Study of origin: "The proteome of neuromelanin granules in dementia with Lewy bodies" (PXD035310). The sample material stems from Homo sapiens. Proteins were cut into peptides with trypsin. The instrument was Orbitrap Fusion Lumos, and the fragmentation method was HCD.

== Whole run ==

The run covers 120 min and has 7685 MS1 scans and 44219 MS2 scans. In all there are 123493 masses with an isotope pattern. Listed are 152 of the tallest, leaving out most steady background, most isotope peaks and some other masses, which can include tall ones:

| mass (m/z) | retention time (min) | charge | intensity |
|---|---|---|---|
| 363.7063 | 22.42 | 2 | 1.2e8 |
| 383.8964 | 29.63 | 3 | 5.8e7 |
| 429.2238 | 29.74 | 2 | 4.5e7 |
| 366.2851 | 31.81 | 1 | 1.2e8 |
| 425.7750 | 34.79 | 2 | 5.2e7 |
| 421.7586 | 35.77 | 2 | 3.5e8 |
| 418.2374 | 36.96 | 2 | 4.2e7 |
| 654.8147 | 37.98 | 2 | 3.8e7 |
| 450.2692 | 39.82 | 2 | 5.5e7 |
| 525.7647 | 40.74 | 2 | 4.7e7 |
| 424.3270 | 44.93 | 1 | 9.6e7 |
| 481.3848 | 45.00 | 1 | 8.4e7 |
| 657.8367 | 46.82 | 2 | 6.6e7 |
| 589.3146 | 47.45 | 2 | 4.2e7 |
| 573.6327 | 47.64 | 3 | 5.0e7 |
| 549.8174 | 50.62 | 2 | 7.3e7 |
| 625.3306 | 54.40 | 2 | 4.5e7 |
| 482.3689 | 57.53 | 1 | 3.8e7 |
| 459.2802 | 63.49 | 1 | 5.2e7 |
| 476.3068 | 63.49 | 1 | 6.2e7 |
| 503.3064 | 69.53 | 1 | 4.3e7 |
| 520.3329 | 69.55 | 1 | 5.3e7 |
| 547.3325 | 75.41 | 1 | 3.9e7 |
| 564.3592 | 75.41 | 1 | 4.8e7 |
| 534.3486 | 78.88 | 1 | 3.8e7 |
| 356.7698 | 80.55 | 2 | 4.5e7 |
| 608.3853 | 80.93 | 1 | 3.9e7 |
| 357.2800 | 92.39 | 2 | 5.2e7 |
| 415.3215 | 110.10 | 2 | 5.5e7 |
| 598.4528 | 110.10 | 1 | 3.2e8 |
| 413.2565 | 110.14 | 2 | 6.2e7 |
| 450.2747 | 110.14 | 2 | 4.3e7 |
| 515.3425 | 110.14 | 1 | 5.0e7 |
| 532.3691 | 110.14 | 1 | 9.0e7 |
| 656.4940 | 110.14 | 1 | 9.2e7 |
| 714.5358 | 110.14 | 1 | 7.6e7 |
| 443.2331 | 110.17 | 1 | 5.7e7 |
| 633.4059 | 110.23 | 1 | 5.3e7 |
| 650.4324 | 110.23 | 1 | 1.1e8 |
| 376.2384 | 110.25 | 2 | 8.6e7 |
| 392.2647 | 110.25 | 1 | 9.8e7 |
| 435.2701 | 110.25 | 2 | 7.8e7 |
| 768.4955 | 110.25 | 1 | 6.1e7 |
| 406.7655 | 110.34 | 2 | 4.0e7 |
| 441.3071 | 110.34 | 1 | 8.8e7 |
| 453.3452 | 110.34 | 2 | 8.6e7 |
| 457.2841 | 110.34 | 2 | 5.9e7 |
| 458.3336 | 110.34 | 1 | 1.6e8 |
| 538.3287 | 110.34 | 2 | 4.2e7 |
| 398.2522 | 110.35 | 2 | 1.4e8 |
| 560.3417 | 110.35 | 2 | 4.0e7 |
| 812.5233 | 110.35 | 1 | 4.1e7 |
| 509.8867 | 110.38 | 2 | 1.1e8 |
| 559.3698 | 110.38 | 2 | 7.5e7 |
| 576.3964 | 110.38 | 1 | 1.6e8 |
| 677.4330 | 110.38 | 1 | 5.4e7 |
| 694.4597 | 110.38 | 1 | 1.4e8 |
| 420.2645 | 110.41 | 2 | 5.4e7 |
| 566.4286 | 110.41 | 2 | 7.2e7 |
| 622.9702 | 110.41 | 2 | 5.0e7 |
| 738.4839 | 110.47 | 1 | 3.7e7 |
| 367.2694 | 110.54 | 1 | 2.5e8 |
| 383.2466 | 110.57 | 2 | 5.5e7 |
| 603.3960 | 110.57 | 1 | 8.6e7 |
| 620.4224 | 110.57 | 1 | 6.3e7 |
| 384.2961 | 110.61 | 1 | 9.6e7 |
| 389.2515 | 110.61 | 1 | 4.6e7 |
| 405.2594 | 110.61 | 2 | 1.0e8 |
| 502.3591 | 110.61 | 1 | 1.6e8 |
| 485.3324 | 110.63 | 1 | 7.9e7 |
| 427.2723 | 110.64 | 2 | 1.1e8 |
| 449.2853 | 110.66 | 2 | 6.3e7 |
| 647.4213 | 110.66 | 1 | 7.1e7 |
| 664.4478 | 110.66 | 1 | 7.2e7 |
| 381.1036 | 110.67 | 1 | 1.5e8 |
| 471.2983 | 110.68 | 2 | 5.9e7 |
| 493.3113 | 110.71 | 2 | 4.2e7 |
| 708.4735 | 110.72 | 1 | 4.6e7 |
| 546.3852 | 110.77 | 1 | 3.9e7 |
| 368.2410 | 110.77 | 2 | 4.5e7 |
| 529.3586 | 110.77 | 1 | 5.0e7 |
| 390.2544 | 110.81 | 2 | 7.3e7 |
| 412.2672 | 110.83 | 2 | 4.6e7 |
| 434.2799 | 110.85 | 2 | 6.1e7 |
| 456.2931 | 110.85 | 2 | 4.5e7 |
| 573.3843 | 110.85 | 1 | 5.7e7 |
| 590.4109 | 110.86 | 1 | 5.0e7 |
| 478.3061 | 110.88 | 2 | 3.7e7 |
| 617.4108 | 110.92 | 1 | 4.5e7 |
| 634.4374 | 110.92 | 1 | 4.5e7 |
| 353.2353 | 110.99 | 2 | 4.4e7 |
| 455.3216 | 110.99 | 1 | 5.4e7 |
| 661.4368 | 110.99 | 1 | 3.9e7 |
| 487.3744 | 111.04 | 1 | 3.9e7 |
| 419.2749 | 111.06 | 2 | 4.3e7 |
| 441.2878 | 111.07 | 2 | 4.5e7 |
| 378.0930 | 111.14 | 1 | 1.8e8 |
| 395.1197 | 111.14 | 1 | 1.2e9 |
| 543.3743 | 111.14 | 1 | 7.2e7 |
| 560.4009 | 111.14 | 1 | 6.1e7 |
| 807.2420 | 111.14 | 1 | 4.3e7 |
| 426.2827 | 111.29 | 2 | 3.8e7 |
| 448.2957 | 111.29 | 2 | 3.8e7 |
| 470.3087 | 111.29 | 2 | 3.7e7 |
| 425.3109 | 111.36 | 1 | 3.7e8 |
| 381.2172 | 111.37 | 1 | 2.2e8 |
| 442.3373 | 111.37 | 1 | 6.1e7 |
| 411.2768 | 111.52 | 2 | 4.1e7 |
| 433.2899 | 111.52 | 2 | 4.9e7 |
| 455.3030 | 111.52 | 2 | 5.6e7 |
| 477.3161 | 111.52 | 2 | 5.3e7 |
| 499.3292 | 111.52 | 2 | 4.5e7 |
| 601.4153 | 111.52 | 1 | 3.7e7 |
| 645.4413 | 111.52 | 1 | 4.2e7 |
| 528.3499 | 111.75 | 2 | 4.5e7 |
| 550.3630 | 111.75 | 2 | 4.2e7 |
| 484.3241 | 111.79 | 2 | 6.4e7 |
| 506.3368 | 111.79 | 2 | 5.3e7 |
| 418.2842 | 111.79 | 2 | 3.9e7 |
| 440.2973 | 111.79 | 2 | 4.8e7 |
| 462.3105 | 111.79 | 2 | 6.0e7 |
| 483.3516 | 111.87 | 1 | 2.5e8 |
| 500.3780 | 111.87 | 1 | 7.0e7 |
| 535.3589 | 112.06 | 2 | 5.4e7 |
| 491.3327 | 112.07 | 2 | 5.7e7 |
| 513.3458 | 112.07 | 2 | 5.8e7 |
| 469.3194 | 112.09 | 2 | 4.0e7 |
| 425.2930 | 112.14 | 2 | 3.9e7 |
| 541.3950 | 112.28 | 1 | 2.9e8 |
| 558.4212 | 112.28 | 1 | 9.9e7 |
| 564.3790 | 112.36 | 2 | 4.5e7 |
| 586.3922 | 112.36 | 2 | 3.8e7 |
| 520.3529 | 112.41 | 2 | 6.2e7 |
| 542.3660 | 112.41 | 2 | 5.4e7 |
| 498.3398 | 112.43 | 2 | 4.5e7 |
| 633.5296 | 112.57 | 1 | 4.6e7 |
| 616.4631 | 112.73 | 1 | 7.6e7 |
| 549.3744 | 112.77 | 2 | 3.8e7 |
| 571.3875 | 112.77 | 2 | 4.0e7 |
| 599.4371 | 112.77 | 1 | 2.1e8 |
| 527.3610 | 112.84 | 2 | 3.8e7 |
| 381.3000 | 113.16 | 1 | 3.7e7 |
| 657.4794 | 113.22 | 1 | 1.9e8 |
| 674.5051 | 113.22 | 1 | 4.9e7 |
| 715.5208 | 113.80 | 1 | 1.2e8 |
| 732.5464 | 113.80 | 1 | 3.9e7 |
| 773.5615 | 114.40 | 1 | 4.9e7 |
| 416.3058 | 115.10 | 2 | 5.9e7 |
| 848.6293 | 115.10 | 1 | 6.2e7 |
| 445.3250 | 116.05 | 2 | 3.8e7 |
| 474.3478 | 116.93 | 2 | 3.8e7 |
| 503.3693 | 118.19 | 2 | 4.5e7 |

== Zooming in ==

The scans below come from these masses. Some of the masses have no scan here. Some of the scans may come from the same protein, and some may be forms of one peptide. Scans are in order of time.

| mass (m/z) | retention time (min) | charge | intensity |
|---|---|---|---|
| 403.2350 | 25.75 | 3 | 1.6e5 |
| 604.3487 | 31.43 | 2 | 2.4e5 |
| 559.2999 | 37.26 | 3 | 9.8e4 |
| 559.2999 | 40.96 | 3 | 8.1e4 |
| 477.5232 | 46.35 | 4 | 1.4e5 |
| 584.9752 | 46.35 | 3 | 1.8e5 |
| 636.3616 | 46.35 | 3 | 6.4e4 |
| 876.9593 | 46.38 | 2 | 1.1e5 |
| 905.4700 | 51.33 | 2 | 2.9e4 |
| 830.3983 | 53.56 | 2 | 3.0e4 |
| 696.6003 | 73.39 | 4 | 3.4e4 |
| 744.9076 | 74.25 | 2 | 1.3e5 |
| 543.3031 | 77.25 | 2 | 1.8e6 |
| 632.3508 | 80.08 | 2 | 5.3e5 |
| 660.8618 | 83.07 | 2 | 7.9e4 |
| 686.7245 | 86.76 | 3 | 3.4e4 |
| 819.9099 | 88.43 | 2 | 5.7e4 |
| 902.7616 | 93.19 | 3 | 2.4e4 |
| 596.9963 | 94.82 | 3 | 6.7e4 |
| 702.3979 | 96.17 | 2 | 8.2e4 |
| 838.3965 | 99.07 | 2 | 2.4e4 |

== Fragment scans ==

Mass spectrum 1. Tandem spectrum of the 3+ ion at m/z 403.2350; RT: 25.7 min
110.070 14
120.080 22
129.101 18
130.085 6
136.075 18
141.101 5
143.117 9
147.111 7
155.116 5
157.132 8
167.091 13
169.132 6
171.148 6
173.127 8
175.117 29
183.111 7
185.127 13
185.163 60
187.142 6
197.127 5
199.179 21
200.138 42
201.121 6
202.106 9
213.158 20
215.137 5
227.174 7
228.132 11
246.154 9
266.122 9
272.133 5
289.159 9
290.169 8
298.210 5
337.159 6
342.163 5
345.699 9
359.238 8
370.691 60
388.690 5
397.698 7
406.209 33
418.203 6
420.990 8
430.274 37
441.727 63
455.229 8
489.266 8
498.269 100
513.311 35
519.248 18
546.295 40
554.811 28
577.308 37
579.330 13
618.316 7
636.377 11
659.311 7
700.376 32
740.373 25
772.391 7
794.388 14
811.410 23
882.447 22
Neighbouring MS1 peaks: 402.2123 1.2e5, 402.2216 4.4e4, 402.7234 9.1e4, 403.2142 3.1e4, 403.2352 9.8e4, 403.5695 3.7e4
Fragment assignments: imm. H at 110.070, int IA-28 at 157.132, int SL-28 at 173.127, y1 at 175.117, int SL-18 at 183.111, int IA at 185.127, a2 at 185.163, int LI-28 at 199.179, int SL at 201.121, b2 at 213.158, int LI at 227.174, int AH[+57.0215] at 266.122, int LIA at 298.210, int AAH[+57.0215] at 337.159, y6^2 at 370.691, y7-17^2 at 397.698, y7^2 at 406.209, y8^2 at 441.727, y9-18^2 at 489.266, y9^2 at 498.269, y5 at 546.295, y10^2 at 554.811, y6 at 740.373, y7-17 at 794.388, y7 at 811.410, y8 at 882.447
Peptide: VLIAAH[+57.0215]GNSLR (0.75) or none of these (0.25)
Protein: Phosphoglycerate mutase 1 (PGAM1, P18669) (or a close relative), if the peptide is right

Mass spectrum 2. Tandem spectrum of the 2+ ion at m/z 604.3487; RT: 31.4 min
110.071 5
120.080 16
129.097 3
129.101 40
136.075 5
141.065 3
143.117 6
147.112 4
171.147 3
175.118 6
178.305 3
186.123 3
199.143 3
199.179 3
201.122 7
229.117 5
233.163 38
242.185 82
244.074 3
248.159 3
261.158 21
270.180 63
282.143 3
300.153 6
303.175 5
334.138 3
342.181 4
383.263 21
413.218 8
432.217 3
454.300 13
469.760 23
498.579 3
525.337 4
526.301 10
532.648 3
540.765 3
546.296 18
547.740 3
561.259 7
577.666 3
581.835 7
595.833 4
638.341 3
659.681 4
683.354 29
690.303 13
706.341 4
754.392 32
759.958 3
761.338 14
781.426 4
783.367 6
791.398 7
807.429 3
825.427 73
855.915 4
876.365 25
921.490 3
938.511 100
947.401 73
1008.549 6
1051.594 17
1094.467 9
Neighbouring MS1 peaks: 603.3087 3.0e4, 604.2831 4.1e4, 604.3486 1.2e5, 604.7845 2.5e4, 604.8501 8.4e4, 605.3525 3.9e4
Fragment assignments: imm. H at 110.071, a1 at 129.101, y1 at 175.118, int SL at 201.122, a2 at 242.185, b2 at 270.180, y6^2 at 342.181, b3 at 383.263, y8^2 at 413.218, b4 at 454.300, y9^2 at 469.760, b5 at 525.337, y10^2 at 526.301, y5 at 546.296, parent-17^2 at 595.833, y6 at 683.354, y7 at 754.392, y8 at 825.427, y9-17 at 921.490, y9 at 938.511, y10 at 1051.594
Peptide: [+57.0215]-VLIAAHGNSLR (0.75) or none of these (0.25)
Protein: Phosphoglycerate mutase 1 (PGAM1, P18669) (or a close relative), if the peptide is right

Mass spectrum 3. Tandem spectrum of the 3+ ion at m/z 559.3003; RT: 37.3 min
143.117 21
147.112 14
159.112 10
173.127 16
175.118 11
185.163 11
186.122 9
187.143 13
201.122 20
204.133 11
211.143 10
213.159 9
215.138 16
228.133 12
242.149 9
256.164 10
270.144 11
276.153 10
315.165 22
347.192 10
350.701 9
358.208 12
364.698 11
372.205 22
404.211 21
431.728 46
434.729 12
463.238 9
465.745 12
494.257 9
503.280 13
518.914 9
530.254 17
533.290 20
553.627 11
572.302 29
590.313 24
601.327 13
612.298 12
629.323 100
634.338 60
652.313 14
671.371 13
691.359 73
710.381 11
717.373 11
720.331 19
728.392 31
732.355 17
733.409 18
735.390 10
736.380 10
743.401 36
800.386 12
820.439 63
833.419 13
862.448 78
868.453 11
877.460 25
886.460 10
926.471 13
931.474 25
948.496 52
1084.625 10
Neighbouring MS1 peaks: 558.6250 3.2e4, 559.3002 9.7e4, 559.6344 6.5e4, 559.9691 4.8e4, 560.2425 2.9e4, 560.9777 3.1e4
Fragment assignments: y1 at 147.112, int VT-28 at 173.127, int VT at 201.122, int VQ at 228.133, b2-17 at 270.144, y2 at 276.153, b5^2 at 315.165, y3 at 347.192, b6^2 at 364.698, b8-18^2 at 463.238, y9-18^2 at 465.745, b4 at 530.254, y5 at 533.290, parent-17^3 at 553.627, b10^2 at 572.302, a5 at 601.327, b5-17 at 612.298, b5 at 629.323, y6 at 634.338, b6-18 at 710.381, b6 at 728.392, y7 at 733.409, y8 at 820.439, y9-17 at 931.474, y9 at 948.496
Peptide: [+57.0215]-TKENVVQSVTSVAEK (0.50) or TK[+57.0215]ENVVQSVTSVAEK (0.20) or none of these (0.30)
Localization is not certain.
Protein: Gamma-synuclein (SNCG, O76070), if the peptide is right

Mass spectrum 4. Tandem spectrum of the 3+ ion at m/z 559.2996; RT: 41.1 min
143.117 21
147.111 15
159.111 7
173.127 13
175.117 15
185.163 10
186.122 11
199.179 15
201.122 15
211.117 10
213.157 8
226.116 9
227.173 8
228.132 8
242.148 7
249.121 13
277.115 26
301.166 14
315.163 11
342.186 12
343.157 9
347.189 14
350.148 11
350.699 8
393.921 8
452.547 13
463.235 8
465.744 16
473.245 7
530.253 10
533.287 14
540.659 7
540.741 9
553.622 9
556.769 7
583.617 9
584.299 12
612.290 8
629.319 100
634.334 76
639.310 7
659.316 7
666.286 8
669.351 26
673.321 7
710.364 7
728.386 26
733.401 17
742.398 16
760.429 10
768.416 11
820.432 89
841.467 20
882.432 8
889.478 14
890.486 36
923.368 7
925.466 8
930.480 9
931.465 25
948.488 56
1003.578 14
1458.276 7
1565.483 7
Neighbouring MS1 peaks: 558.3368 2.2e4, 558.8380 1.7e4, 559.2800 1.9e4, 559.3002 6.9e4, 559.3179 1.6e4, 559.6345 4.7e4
Fragment assignments: y1 at 147.111, int VT-28 at 173.127, int VT at 201.122, int VQ at 228.132, b5^2 at 315.163, int ENV at 343.157, y3 at 347.189, b8-18^2 at 463.235, y9-18^2 at 465.744, b4 at 530.253, y5 at 533.287, parent-17^3 at 553.622, b5-17 at 612.290, b5 at 629.319, y6 at 634.334, b6 at 728.386, y7 at 733.401, y8 at 820.432, b8-18 at 925.466, y9-18 at 930.480, y9-17 at 931.465, y9 at 948.488
Peptide: [+57.0215]-TKENVVQSVTSVAEK (0.45) or TK[+57.0215]ENVVQSVTSVAEK (0.10) or TKE[+57.0215]NVVQSVTSVAEK (0.10) or none of these (0.35)
Localization is not certain.
Protein: Gamma-synuclein (SNCG, O76070), if the peptide is right

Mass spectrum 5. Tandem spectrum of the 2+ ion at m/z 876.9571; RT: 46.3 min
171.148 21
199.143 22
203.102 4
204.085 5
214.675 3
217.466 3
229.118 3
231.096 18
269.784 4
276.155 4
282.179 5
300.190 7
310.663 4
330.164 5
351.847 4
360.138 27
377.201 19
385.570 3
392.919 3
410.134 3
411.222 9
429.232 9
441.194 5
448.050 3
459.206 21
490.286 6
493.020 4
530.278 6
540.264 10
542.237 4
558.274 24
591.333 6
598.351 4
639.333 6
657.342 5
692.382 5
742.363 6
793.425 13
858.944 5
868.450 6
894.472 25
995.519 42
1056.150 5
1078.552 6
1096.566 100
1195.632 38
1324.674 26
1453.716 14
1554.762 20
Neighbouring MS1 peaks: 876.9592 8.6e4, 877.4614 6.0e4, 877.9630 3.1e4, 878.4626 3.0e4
Fragment assignments: a2 at 171.148, b2 at 199.143, int TT at 203.102, int EV at 229.118, int TE at 231.096, y2 at 276.155, b3-18 at 282.179, b3 at 300.190, int VTE at 330.164, int TEE at 360.138, y3 at 377.201, b4-18 at 411.222, b4 at 429.232, int VTEE at 459.206, y4 at 490.286, a5 at 530.278, b5-18 at 540.264, b5 at 558.274, y5 at 591.333, b6-18 at 639.333, b6 at 657.342, y6 at 692.382, y7 at 793.425, y8 at 894.472, y9 at 995.519, y10-18 at 1078.552, y10 at 1096.566, y11 at 1195.632, y12 at 1324.674, y13 at 1453.716, y14 at 1554.762
Peptide: VVTEEVTTTTTTITEK (0.99)
Protein: Ankyrin-2 (ANK2, Q01484)

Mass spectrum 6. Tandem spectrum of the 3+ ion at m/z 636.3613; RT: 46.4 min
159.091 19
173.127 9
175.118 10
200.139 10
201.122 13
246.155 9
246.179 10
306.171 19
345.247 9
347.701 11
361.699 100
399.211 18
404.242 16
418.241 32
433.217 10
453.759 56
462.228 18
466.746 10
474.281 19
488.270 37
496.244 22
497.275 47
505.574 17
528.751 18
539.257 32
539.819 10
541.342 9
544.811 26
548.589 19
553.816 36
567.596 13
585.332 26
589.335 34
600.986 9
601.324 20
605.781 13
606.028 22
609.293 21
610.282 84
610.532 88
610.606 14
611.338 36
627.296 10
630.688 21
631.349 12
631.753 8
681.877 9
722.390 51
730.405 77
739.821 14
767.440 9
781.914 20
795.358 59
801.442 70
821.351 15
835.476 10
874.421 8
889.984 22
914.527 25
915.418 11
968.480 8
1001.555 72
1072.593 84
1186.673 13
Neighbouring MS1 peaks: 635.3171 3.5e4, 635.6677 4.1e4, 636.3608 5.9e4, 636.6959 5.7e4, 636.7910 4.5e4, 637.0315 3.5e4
Fragment assignments: y3^2 at 173.127, int SL at 201.122, y2 at 246.179, y3 at 345.247, b7^2 at 361.699, b8^2 at 418.241, b9^2 at 453.759, b10-18^2 at 488.270, b10^2 at 497.275, b11-18^2 at 544.811, b11^2 at 553.816, b6 at 585.332, b12^2 at 589.335, parent-17^3 at 630.688, b14^2 at 681.877, b7 at 722.390, y7 at 730.405, b16^2 at 781.914, y8 at 801.442, b8 at 835.476, y18^2 at 889.984, y9 at 914.527, y10 at 1001.555, y11 at 1072.593
Peptide: KGNTALHIASLAGQAEVVK (0.99)
Protein: Ankyrin-2 (ANK2, Q01484) (or a close relative)

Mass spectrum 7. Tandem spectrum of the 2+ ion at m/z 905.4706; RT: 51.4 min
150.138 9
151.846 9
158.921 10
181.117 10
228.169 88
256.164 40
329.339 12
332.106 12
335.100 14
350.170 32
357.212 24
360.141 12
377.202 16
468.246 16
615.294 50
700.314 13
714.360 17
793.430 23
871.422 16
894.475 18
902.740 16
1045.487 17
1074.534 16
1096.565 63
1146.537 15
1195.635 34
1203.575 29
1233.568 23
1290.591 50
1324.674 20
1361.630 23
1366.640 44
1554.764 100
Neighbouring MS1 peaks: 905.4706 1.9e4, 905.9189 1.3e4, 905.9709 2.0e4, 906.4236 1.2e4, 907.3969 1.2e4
Relative to scan 5, this peptide measures about 57.03 Da heavier. Shared peaks include that scan's y3, y7, y8, y10, y11, y12 and y14. Shifted by that mass: that scan's b2 to 256.164, b3 to 357.212, b5 to 615.294, b6 to 714.360.
Fragment assignments: a2 at 228.169, b2 at 256.164, b3 at 357.212, int TEE at 360.141, y3 at 377.202, b4-18 at 468.246, b5 at 615.294, b6 at 714.360, y7 at 793.430, y8 at 894.475, y10 at 1096.565, y11 at 1195.635, y12 at 1324.674, y14 at 1554.764
Peptide: [+57.0215]-VVTEEVTTTTTTITEK (0.70) or none of these (0.30)
Protein: Ankyrin-2 (ANK2, Q01484), if the peptide is right

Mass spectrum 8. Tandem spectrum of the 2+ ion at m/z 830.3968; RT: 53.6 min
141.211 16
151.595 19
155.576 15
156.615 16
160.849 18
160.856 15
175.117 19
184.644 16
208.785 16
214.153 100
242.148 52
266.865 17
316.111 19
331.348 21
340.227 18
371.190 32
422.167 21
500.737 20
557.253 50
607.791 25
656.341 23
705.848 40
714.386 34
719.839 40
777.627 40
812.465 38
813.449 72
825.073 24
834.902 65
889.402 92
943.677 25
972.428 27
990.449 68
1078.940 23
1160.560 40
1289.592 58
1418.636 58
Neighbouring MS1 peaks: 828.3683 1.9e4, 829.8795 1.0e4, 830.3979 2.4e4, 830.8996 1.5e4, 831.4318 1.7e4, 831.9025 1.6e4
Fragment assignments: a2 at 214.153, b2 at 242.148, int EEG at 316.111, b3 at 371.190, y3 at 422.167, b5 at 557.253, y7 at 889.402, y8 at 990.449, y10 at 1160.560, y11 at 1289.592, y12 at 1418.636
Peptide: [+57.0215]-ALEEGLTPQEIC[+57.0215]DK (0.70) or none of these (0.30)
Protein: Methionine--tRNA ligase, cytoplasmic (MARS1, P56192), if the peptide is right

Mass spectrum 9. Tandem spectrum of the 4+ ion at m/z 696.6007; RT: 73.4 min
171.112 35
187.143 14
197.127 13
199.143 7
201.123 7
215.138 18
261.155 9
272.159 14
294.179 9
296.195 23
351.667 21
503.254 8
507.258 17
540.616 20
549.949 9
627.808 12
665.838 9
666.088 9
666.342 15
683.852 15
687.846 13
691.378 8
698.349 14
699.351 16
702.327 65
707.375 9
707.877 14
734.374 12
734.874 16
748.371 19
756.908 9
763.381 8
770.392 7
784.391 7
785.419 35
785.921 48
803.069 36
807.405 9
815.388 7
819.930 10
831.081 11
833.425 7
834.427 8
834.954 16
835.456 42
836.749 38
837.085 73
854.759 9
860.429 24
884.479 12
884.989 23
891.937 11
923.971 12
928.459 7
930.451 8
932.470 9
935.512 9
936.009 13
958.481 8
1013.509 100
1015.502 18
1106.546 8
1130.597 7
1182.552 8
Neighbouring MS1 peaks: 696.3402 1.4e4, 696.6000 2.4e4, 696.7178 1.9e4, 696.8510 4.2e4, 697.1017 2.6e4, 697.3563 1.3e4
Fragment assignments: b2 at 171.112, y2-17 at 201.123, b3 at 272.159, y6^2 at 351.667, y9^2 at 507.258, y6 at 702.327, parent^3 at 928.459, y9 at 1013.509
Peptide: VATPVDWKDGDSVM[+57.0215]VLPTIPEEEAK (0.10) or VATPVDWK[+57.0215]DGDSVMVLPTIPEEEAK (0.10) or VATPVDWKD[+57.0215]GDSVMVLPTIPEEEAK (0.05) or VATPVDWKDGD[+57.0215]SVMVLPTIPEEEAK (0.05) or none of these (0.70)
Localization is not certain.
Protein: Peroxiredoxin-6 (PRDX6, P30041), if the peptide is right

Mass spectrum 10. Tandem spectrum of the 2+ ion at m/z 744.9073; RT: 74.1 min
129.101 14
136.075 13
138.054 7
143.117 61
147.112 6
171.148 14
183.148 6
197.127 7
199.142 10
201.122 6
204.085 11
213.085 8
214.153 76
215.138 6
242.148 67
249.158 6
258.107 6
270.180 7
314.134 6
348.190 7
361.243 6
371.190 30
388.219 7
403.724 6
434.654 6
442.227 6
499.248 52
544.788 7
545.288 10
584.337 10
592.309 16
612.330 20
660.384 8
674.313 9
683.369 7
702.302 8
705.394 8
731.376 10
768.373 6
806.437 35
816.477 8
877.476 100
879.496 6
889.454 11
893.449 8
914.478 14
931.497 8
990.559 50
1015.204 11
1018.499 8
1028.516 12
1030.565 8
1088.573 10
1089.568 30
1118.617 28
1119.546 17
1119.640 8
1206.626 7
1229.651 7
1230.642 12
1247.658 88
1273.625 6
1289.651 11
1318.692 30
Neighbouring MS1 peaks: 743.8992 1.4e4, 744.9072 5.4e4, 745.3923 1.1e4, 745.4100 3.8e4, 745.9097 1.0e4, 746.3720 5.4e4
Fragment assignments: y1-18 at 129.101, a1 at 143.117, y1 at 147.112, int TL-18 at 197.127, a2 at 214.153, int TL at 215.138, b2 at 242.148, int EQ at 258.107, y3 at 361.243, b3 at 371.190, y7^2 at 403.724, int AEQI at 442.227, b4 at 499.248, a5 at 584.337, y5 at 592.309, b5 at 612.330, b6 at 683.369, y6 at 705.394, y7 at 806.437, y8 at 877.476, b8-18 at 879.496, y9 at 990.559, y10 at 1118.617, y11-18 at 1229.651, y11-17 at 1230.642, y11 at 1247.658, y12 at 1318.692
Peptide: [+57.0215]-LAEQIATLC[+57.0215]ATLK (0.80) or none of these (0.20)
Protein: Syntaxin-binding protein 1 (STXBP1, P61764), if the peptide is right

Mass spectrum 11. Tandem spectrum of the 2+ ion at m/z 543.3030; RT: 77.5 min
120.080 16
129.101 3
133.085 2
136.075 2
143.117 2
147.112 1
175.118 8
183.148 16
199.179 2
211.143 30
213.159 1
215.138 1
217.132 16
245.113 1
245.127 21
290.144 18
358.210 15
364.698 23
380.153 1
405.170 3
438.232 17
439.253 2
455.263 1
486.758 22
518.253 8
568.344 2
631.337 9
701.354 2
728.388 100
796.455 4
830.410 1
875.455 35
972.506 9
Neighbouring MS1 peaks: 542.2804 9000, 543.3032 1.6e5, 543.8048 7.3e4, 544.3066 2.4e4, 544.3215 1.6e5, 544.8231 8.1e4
Fragment assignments: imm. F at 120.080, y1 at 175.118, a2 at 183.148, b2 at 211.143, int PF-28 at 217.132, int PF at 245.127, y2 at 290.144, b3 at 358.210, y6^2 at 364.698, y3 at 405.170, y7^2 at 438.232, int PIID at 439.253, b4 at 455.263, y8^2 at 486.758, y4 at 518.253, b5 at 568.344, y5 at 631.337, y6 at 728.388, b7 at 796.455, y7 at 875.455, y8 at 972.506
Peptide: LPFPIIDDR (0.99)
Protein: Peroxiredoxin-6 (PRDX6, P30041)

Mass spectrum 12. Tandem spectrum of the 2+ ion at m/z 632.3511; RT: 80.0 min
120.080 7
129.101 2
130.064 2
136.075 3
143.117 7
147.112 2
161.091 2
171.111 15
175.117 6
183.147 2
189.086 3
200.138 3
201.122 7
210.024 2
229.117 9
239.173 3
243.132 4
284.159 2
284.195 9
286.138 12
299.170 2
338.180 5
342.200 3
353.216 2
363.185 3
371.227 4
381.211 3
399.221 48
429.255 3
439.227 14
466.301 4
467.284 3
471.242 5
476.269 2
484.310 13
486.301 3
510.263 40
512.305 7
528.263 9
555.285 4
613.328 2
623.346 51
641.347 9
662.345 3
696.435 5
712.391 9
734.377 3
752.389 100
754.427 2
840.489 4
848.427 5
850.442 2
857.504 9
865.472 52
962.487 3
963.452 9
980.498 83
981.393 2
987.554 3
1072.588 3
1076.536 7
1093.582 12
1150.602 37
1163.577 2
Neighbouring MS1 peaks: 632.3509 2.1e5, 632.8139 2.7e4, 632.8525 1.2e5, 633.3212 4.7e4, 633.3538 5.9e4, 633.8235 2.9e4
Fragment assignments: imm. Y at 136.075, a2 at 143.117, b2 at 171.111, y1 at 175.117, int LD-28 at 201.122, int LD at 229.117, int IE at 243.132, b3 at 284.195, int GLD at 286.138, y2 at 338.180, int LDI at 342.200, a4 at 371.227, b4-18 at 381.211, b4 at 399.221, y3 at 439.227, int LDIE at 471.242, a5 at 484.310, y4 at 510.263, b5 at 512.305, y5 at 623.346, b6 at 641.347, y6-18 at 734.377, y6 at 752.389, b7 at 754.427, y7 at 865.472, y8-18 at 962.487, y8 at 980.498, y9 at 1093.582, y10 at 1150.602
Peptide: LGLDIEIATYR (0.99)
Further peaks fit a co-eluting peptide: TSLDWWITDK (2+, m/z 632.81): y1 at 147.112, b2 at 189.086, y3 at 363.185, y4 at 476.269, y5 at 662.345, y6 at 848.427, y7 at 963.452, y8 at 1076.536

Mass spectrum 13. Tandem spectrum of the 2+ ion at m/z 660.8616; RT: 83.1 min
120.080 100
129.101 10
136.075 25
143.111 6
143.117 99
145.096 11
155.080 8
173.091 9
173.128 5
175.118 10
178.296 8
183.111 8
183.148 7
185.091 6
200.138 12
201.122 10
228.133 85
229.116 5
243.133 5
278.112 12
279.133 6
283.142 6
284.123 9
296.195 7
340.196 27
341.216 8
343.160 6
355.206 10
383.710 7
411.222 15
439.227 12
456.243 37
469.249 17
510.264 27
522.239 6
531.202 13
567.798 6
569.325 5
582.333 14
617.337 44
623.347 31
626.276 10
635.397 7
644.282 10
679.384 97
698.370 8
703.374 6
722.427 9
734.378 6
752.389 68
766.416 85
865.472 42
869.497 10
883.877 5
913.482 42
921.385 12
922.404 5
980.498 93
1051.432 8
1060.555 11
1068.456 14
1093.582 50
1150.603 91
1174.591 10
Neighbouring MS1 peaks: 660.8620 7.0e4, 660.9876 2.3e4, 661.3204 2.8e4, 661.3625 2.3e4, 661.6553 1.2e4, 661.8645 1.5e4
Compared with scan 12, the neutral mass is about 57.02 Da heavier. Shared peaks include scan 12's y3, y4, y5, y6, y7, y8, y9 and y10. Moved by the same mass: scan 12's b2 to 228.133, b3 to 341.216, b4 to 456.243, b5 to 569.325, b6 to 698.370.
Fragment assignments: imm. Y at 136.075, a1 at 143.117, int AT-28 at 145.096, int AT-18 at 155.080, int AT at 173.091, y1 at 175.118, a2 at 200.138, int LD-28 at 201.122, b2 at 228.133, int LD at 229.116, int IE at 243.133, b3 at 341.216, y3 at 439.227, b4 at 456.243, y4 at 510.264, b5 at 569.325, y5 at 623.347, b6 at 698.370, y6-18 at 734.378, y6 at 752.389, y7 at 865.472, y8 at 980.498, y9 at 1093.582, y10 at 1150.603
Peptide: [+57.0215]-LGLDIEIATYR (0.90)

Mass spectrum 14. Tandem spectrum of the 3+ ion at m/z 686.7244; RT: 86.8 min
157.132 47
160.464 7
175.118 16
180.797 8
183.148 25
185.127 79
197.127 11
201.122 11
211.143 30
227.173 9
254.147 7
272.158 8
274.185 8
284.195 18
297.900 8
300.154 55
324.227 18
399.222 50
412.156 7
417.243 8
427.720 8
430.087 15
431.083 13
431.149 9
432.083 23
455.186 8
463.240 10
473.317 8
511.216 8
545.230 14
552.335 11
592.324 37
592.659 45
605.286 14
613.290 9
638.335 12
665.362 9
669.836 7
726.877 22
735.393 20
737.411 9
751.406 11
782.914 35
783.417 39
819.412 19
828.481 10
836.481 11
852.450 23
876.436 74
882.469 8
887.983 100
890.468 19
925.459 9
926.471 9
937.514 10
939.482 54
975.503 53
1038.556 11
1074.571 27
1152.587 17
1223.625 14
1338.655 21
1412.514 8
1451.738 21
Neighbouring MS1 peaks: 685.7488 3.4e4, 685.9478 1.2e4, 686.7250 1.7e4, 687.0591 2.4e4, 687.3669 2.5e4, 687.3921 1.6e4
Fragment assignments: a2 at 157.132, y1 at 175.118, b2 at 185.127, b3 at 284.195, int LDA at 300.154, int PIL at 324.227, y3 at 473.317, int PILLD at 552.335, y15^3 at 592.324, y15^3 13C at 592.659, y11^2 at 669.836, y5 at 751.406, y13^2 at 782.914, y13^2 13C at 783.417, y6 at 852.450, y15^2 at 887.983, y16^2 at 937.514, y7 at 939.482, y8 at 1038.556, y9 at 1152.587, y10 at 1223.625, y11 at 1338.655, y12 at 1451.738
Peptide: AIVPILLDANVSTYDK[+57.0215]IR (0.70) or none of these (0.30)
Protein: Syntaxin-binding protein 1 (STXBP1, P61764), if the peptide is right

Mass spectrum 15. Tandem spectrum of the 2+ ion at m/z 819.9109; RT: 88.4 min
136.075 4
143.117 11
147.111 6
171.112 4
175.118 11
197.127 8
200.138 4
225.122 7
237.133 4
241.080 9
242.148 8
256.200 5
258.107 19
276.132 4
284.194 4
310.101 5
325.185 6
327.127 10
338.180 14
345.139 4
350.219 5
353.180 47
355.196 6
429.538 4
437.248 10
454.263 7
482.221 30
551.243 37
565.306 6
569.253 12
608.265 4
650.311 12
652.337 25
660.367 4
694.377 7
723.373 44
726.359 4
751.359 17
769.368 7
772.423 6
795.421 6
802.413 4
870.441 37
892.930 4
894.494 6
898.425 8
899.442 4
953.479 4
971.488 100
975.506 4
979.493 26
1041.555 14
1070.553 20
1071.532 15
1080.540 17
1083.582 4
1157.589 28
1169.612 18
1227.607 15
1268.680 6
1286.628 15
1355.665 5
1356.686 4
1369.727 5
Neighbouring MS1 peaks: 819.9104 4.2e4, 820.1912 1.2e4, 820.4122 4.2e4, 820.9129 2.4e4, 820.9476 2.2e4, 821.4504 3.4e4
Fragment assignments: imm. Y at 136.075, y1 at 175.118, a2 at 197.127, b2 at 225.122, int IQ at 242.148, int QE at 258.107, a3 at 325.185, int QES-18 at 327.127, y2 at 338.180, int QES at 345.139, b3 at 353.180, y3 at 437.248, b4 at 482.221, b5-18 at 551.243, y4 at 565.306, b5 at 569.253, b6-18 at 650.311, y5 at 652.337, y6 at 723.373, b7-18 at 751.359, b7 at 769.368, y7 at 870.441, b8-18 at 898.425, y8-18 at 953.479, y8 at 971.488, y9 at 1070.553, y10 at 1157.589, y11 at 1286.628
Peptide: [-17.0265]-QIQESVTFASQVYR (0.99)
Protein: Ankyrin-2 (ANK2, Q01484)
Further peaks fit a co-eluting peptide: AVLQFTPASWTYVR (2+, m/z 819.94): b2 at 171.112, b3 at 284.194, b6 at 660.367, y8 at 979.493, y9 at 1080.540, y10 at 1227.607, y11 at 1355.665

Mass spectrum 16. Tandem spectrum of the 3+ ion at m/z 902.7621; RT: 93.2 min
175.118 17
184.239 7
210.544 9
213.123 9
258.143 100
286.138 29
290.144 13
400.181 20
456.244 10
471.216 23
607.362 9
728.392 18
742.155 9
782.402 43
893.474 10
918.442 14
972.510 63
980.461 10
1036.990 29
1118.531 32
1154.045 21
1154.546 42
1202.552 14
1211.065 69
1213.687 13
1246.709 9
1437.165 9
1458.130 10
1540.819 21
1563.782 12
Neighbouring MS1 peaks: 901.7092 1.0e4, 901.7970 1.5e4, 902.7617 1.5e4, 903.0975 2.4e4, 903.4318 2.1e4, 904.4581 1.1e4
Fragment assignments: y1 at 175.118, a2 at 258.143, b2 at 286.138, y2 at 290.144, b3 at 400.181, int PTEK at 456.244, b4 at 471.216, y6 at 728.392, y8 at 972.510, y17^2 at 1036.990, y18^2 at 1118.531, y19^2 at 1154.045, y19^2 13C at 1154.546, y20-17^2 at 1202.552, y20^2 at 1211.065, y10 at 1213.687, y13 at 1540.819
Peptide: [+57.0215]-DINAYNC[+57.0215]EEPTEKLPFPIIDDR (0.25) or D[+57.0215]INAYNC[+57.0215]EEPTEKLPFPIIDDR (0.10) or none of these (0.65)
Localization is not certain.
Protein: Peroxiredoxin-6 (PRDX6, P30041), if the peptide is right

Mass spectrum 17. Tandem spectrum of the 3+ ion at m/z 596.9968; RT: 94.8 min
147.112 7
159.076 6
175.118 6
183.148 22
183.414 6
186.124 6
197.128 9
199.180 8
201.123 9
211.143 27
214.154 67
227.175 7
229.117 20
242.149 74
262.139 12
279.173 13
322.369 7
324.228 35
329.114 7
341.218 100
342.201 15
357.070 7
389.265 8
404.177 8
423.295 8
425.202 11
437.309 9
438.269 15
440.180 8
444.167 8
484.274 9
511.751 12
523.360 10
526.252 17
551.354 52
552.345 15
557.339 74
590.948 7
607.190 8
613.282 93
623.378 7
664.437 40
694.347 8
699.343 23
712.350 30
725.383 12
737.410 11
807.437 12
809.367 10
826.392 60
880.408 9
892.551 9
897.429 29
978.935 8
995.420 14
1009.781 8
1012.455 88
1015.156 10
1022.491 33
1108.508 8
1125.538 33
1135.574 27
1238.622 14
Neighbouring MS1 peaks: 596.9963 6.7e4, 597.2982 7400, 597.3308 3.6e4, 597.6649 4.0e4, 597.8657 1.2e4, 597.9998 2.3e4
Fragment assignments: y1 at 147.112, int PI-28 at 183.148, int VP at 197.128, int IL-28 at 199.180, int LD-28 at 201.123, int PI at 211.143, a2 at 214.154, int IL at 227.175, int LD at 229.117, b2 at 242.149, y2 at 262.139, int PIL at 324.228, b3 at 341.218, int LLD at 342.201, int IVPI at 423.295, y3 at 425.202, int PILL at 437.309, b4 at 438.269, a5 at 523.360, y4 at 526.252, b5 at 551.354, y5 at 613.282, int PILLDA at 623.378, b6 at 664.437, y6 at 712.350, y7-17 at 809.367, y7 at 826.392, y8-17 at 880.408, b8 at 892.551, y8 at 897.429, y9-17 at 995.420, y9 at 1012.455, y10-17 at 1108.508, y10 at 1125.538, y11 at 1238.622
Peptide: [+57.0215]-AIVPILLDANVSTYDK (0.75) or none of these (0.25)
Protein: Syntaxin-binding protein 1 (STXBP1, P61764), if the peptide is right

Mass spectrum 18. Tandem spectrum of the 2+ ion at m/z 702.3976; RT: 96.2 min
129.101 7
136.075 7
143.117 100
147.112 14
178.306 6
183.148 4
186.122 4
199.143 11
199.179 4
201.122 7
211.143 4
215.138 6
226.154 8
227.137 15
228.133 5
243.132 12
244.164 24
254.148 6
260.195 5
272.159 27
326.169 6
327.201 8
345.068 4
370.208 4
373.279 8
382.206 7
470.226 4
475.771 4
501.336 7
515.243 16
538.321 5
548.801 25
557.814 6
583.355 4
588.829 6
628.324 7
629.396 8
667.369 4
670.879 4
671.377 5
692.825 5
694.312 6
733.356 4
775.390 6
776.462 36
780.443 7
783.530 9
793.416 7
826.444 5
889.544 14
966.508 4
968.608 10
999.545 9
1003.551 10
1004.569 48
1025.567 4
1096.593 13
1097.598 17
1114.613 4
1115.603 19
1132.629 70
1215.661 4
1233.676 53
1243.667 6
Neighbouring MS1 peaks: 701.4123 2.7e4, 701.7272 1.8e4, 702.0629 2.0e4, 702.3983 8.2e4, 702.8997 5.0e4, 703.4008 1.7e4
Fragment assignments: y1-18 at 129.101, a1 at 143.117, y1 at 147.112, a2 at 244.164, b2-18 at 254.148, y2 at 260.195, b2 at 272.159, int QQL at 370.208, y3 at 373.279, b3-18 at 382.206, y4 at 501.336, b4 at 515.243, y9-18^2 at 557.814, b5 at 628.324, y5 at 629.396, b6 at 775.390, y6 at 776.462, y7 at 889.544, y8 at 1004.569, y9-18 at 1114.613, y9-17 at 1115.603, y9 at 1132.629, y10-18 at 1215.661, y10 at 1233.676
Peptide: [+57.0215]-ITQDIFQQLLK (0.75) or none of these (0.25)
Protein: Methionine--tRNA ligase, cytoplasmic (MARS1, P56192), if the peptide is right

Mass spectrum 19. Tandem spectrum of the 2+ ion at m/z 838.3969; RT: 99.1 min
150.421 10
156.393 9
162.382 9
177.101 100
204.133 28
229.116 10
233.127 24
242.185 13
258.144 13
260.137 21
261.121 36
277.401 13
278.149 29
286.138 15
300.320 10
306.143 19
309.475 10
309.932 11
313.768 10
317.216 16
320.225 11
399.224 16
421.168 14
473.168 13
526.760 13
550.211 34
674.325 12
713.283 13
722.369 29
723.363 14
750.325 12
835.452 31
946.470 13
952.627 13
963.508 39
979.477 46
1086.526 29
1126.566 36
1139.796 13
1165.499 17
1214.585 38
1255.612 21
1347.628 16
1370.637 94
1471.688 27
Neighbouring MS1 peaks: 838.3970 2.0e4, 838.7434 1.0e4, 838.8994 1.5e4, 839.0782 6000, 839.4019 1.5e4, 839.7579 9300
Fragment assignments: a1 at 177.101, y2 at 204.133, a2 at 278.149, b2 at 306.143, y3 at 317.216, b3 at 421.168, b4 at 550.211, y6 at 722.369, y7 at 835.452, y8 at 963.508, y9 at 1126.566, y10 at 1255.612, y11 at 1370.637, y12 at 1471.688
Peptide: [+57.0215]-FTDEYQLFEELGK (0.85) or none of these (0.15)
Protein: Calcium/calmodulin-dependent protein kinase type II subunit delta (CAMK2D, Q13557)

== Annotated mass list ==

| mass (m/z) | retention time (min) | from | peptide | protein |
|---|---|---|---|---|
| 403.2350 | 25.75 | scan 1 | VLIAAH[+57.0215]GNSLR (uncertain) | PGAM1 (or a close relative), if the peptide is right |
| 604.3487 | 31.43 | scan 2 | [+57.0215]-VLIAAHGNSLR (uncertain) | PGAM1 (or a close relative), if the peptide is right |
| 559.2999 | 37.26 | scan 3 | [+57.0215]-TKENVVQSVTSVAEK (uncertain) | SNCG, if the peptide is right |
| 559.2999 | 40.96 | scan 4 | [+57.0215]-TKENVVQSVTSVAEK (only a guess) | SNCG, if the peptide is right |
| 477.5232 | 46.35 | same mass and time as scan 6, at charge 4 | KGNTALHIASLAGQAEVVK | ANK2 (or a close relative) |
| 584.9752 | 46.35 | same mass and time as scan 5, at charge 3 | VVTEEVTTTTTTITEK | ANK2 |
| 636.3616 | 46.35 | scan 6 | KGNTALHIASLAGQAEVVK | ANK2 (or a close relative) |
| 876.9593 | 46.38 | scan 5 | VVTEEVTTTTTTITEK | ANK2 |
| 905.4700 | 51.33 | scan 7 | [+57.0215]-VVTEEVTTTTTTITEK (uncertain) | ANK2, if the peptide is right |
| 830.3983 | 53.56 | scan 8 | [+57.0215]-ALEEGLTPQEIC[+57.0215]DK (uncertain) | MARS1, if the peptide is right |
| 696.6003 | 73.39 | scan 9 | VATPVDWKDGDSVM[+57.0215]VLPTIPEEEAK (only a guess) | PRDX6, if the peptide is right |
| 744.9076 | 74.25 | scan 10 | [+57.0215]-LAEQIATLC[+57.0215]ATLK (uncertain) | STXBP1, if the peptide is right |
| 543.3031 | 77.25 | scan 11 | LPFPIIDDR | PRDX6 |
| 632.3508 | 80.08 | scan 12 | LGLDIEIATYR | - |
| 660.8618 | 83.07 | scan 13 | [+57.0215]-LGLDIEIATYR | - |
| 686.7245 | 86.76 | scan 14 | AIVPILLDANVSTYDK[+57.0215]IR (uncertain) | STXBP1, if the peptide is right |
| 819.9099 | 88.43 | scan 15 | [-17.0265]-QIQESVTFASQVYR | ANK2 |
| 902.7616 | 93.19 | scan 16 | [+57.0215]-DINAYNC[+57.0215]EEPTEKLPFPIIDDR (only a guess) | PRDX6, if the peptide is right |
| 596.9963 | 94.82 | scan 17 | [+57.0215]-AIVPILLDANVSTYDK (uncertain) | STXBP1, if the peptide is right |
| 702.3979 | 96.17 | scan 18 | [+57.0215]-ITQDIFQQLLK (uncertain) | MARS1, if the peptide is right |
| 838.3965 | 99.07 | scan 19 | [+57.0215]-FTDEYQLFEELGK | CAMK2D |

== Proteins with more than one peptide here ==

- Scans 5, 6 and 15: 3 peptides of Ankyrin-2 (ANK2, Q01484). These scans cover residues 96-114, 815-830 and 1306-1319 of its 3957 residues. 1 of the peptides could also come from a close relative. Scan 7 may belong here too.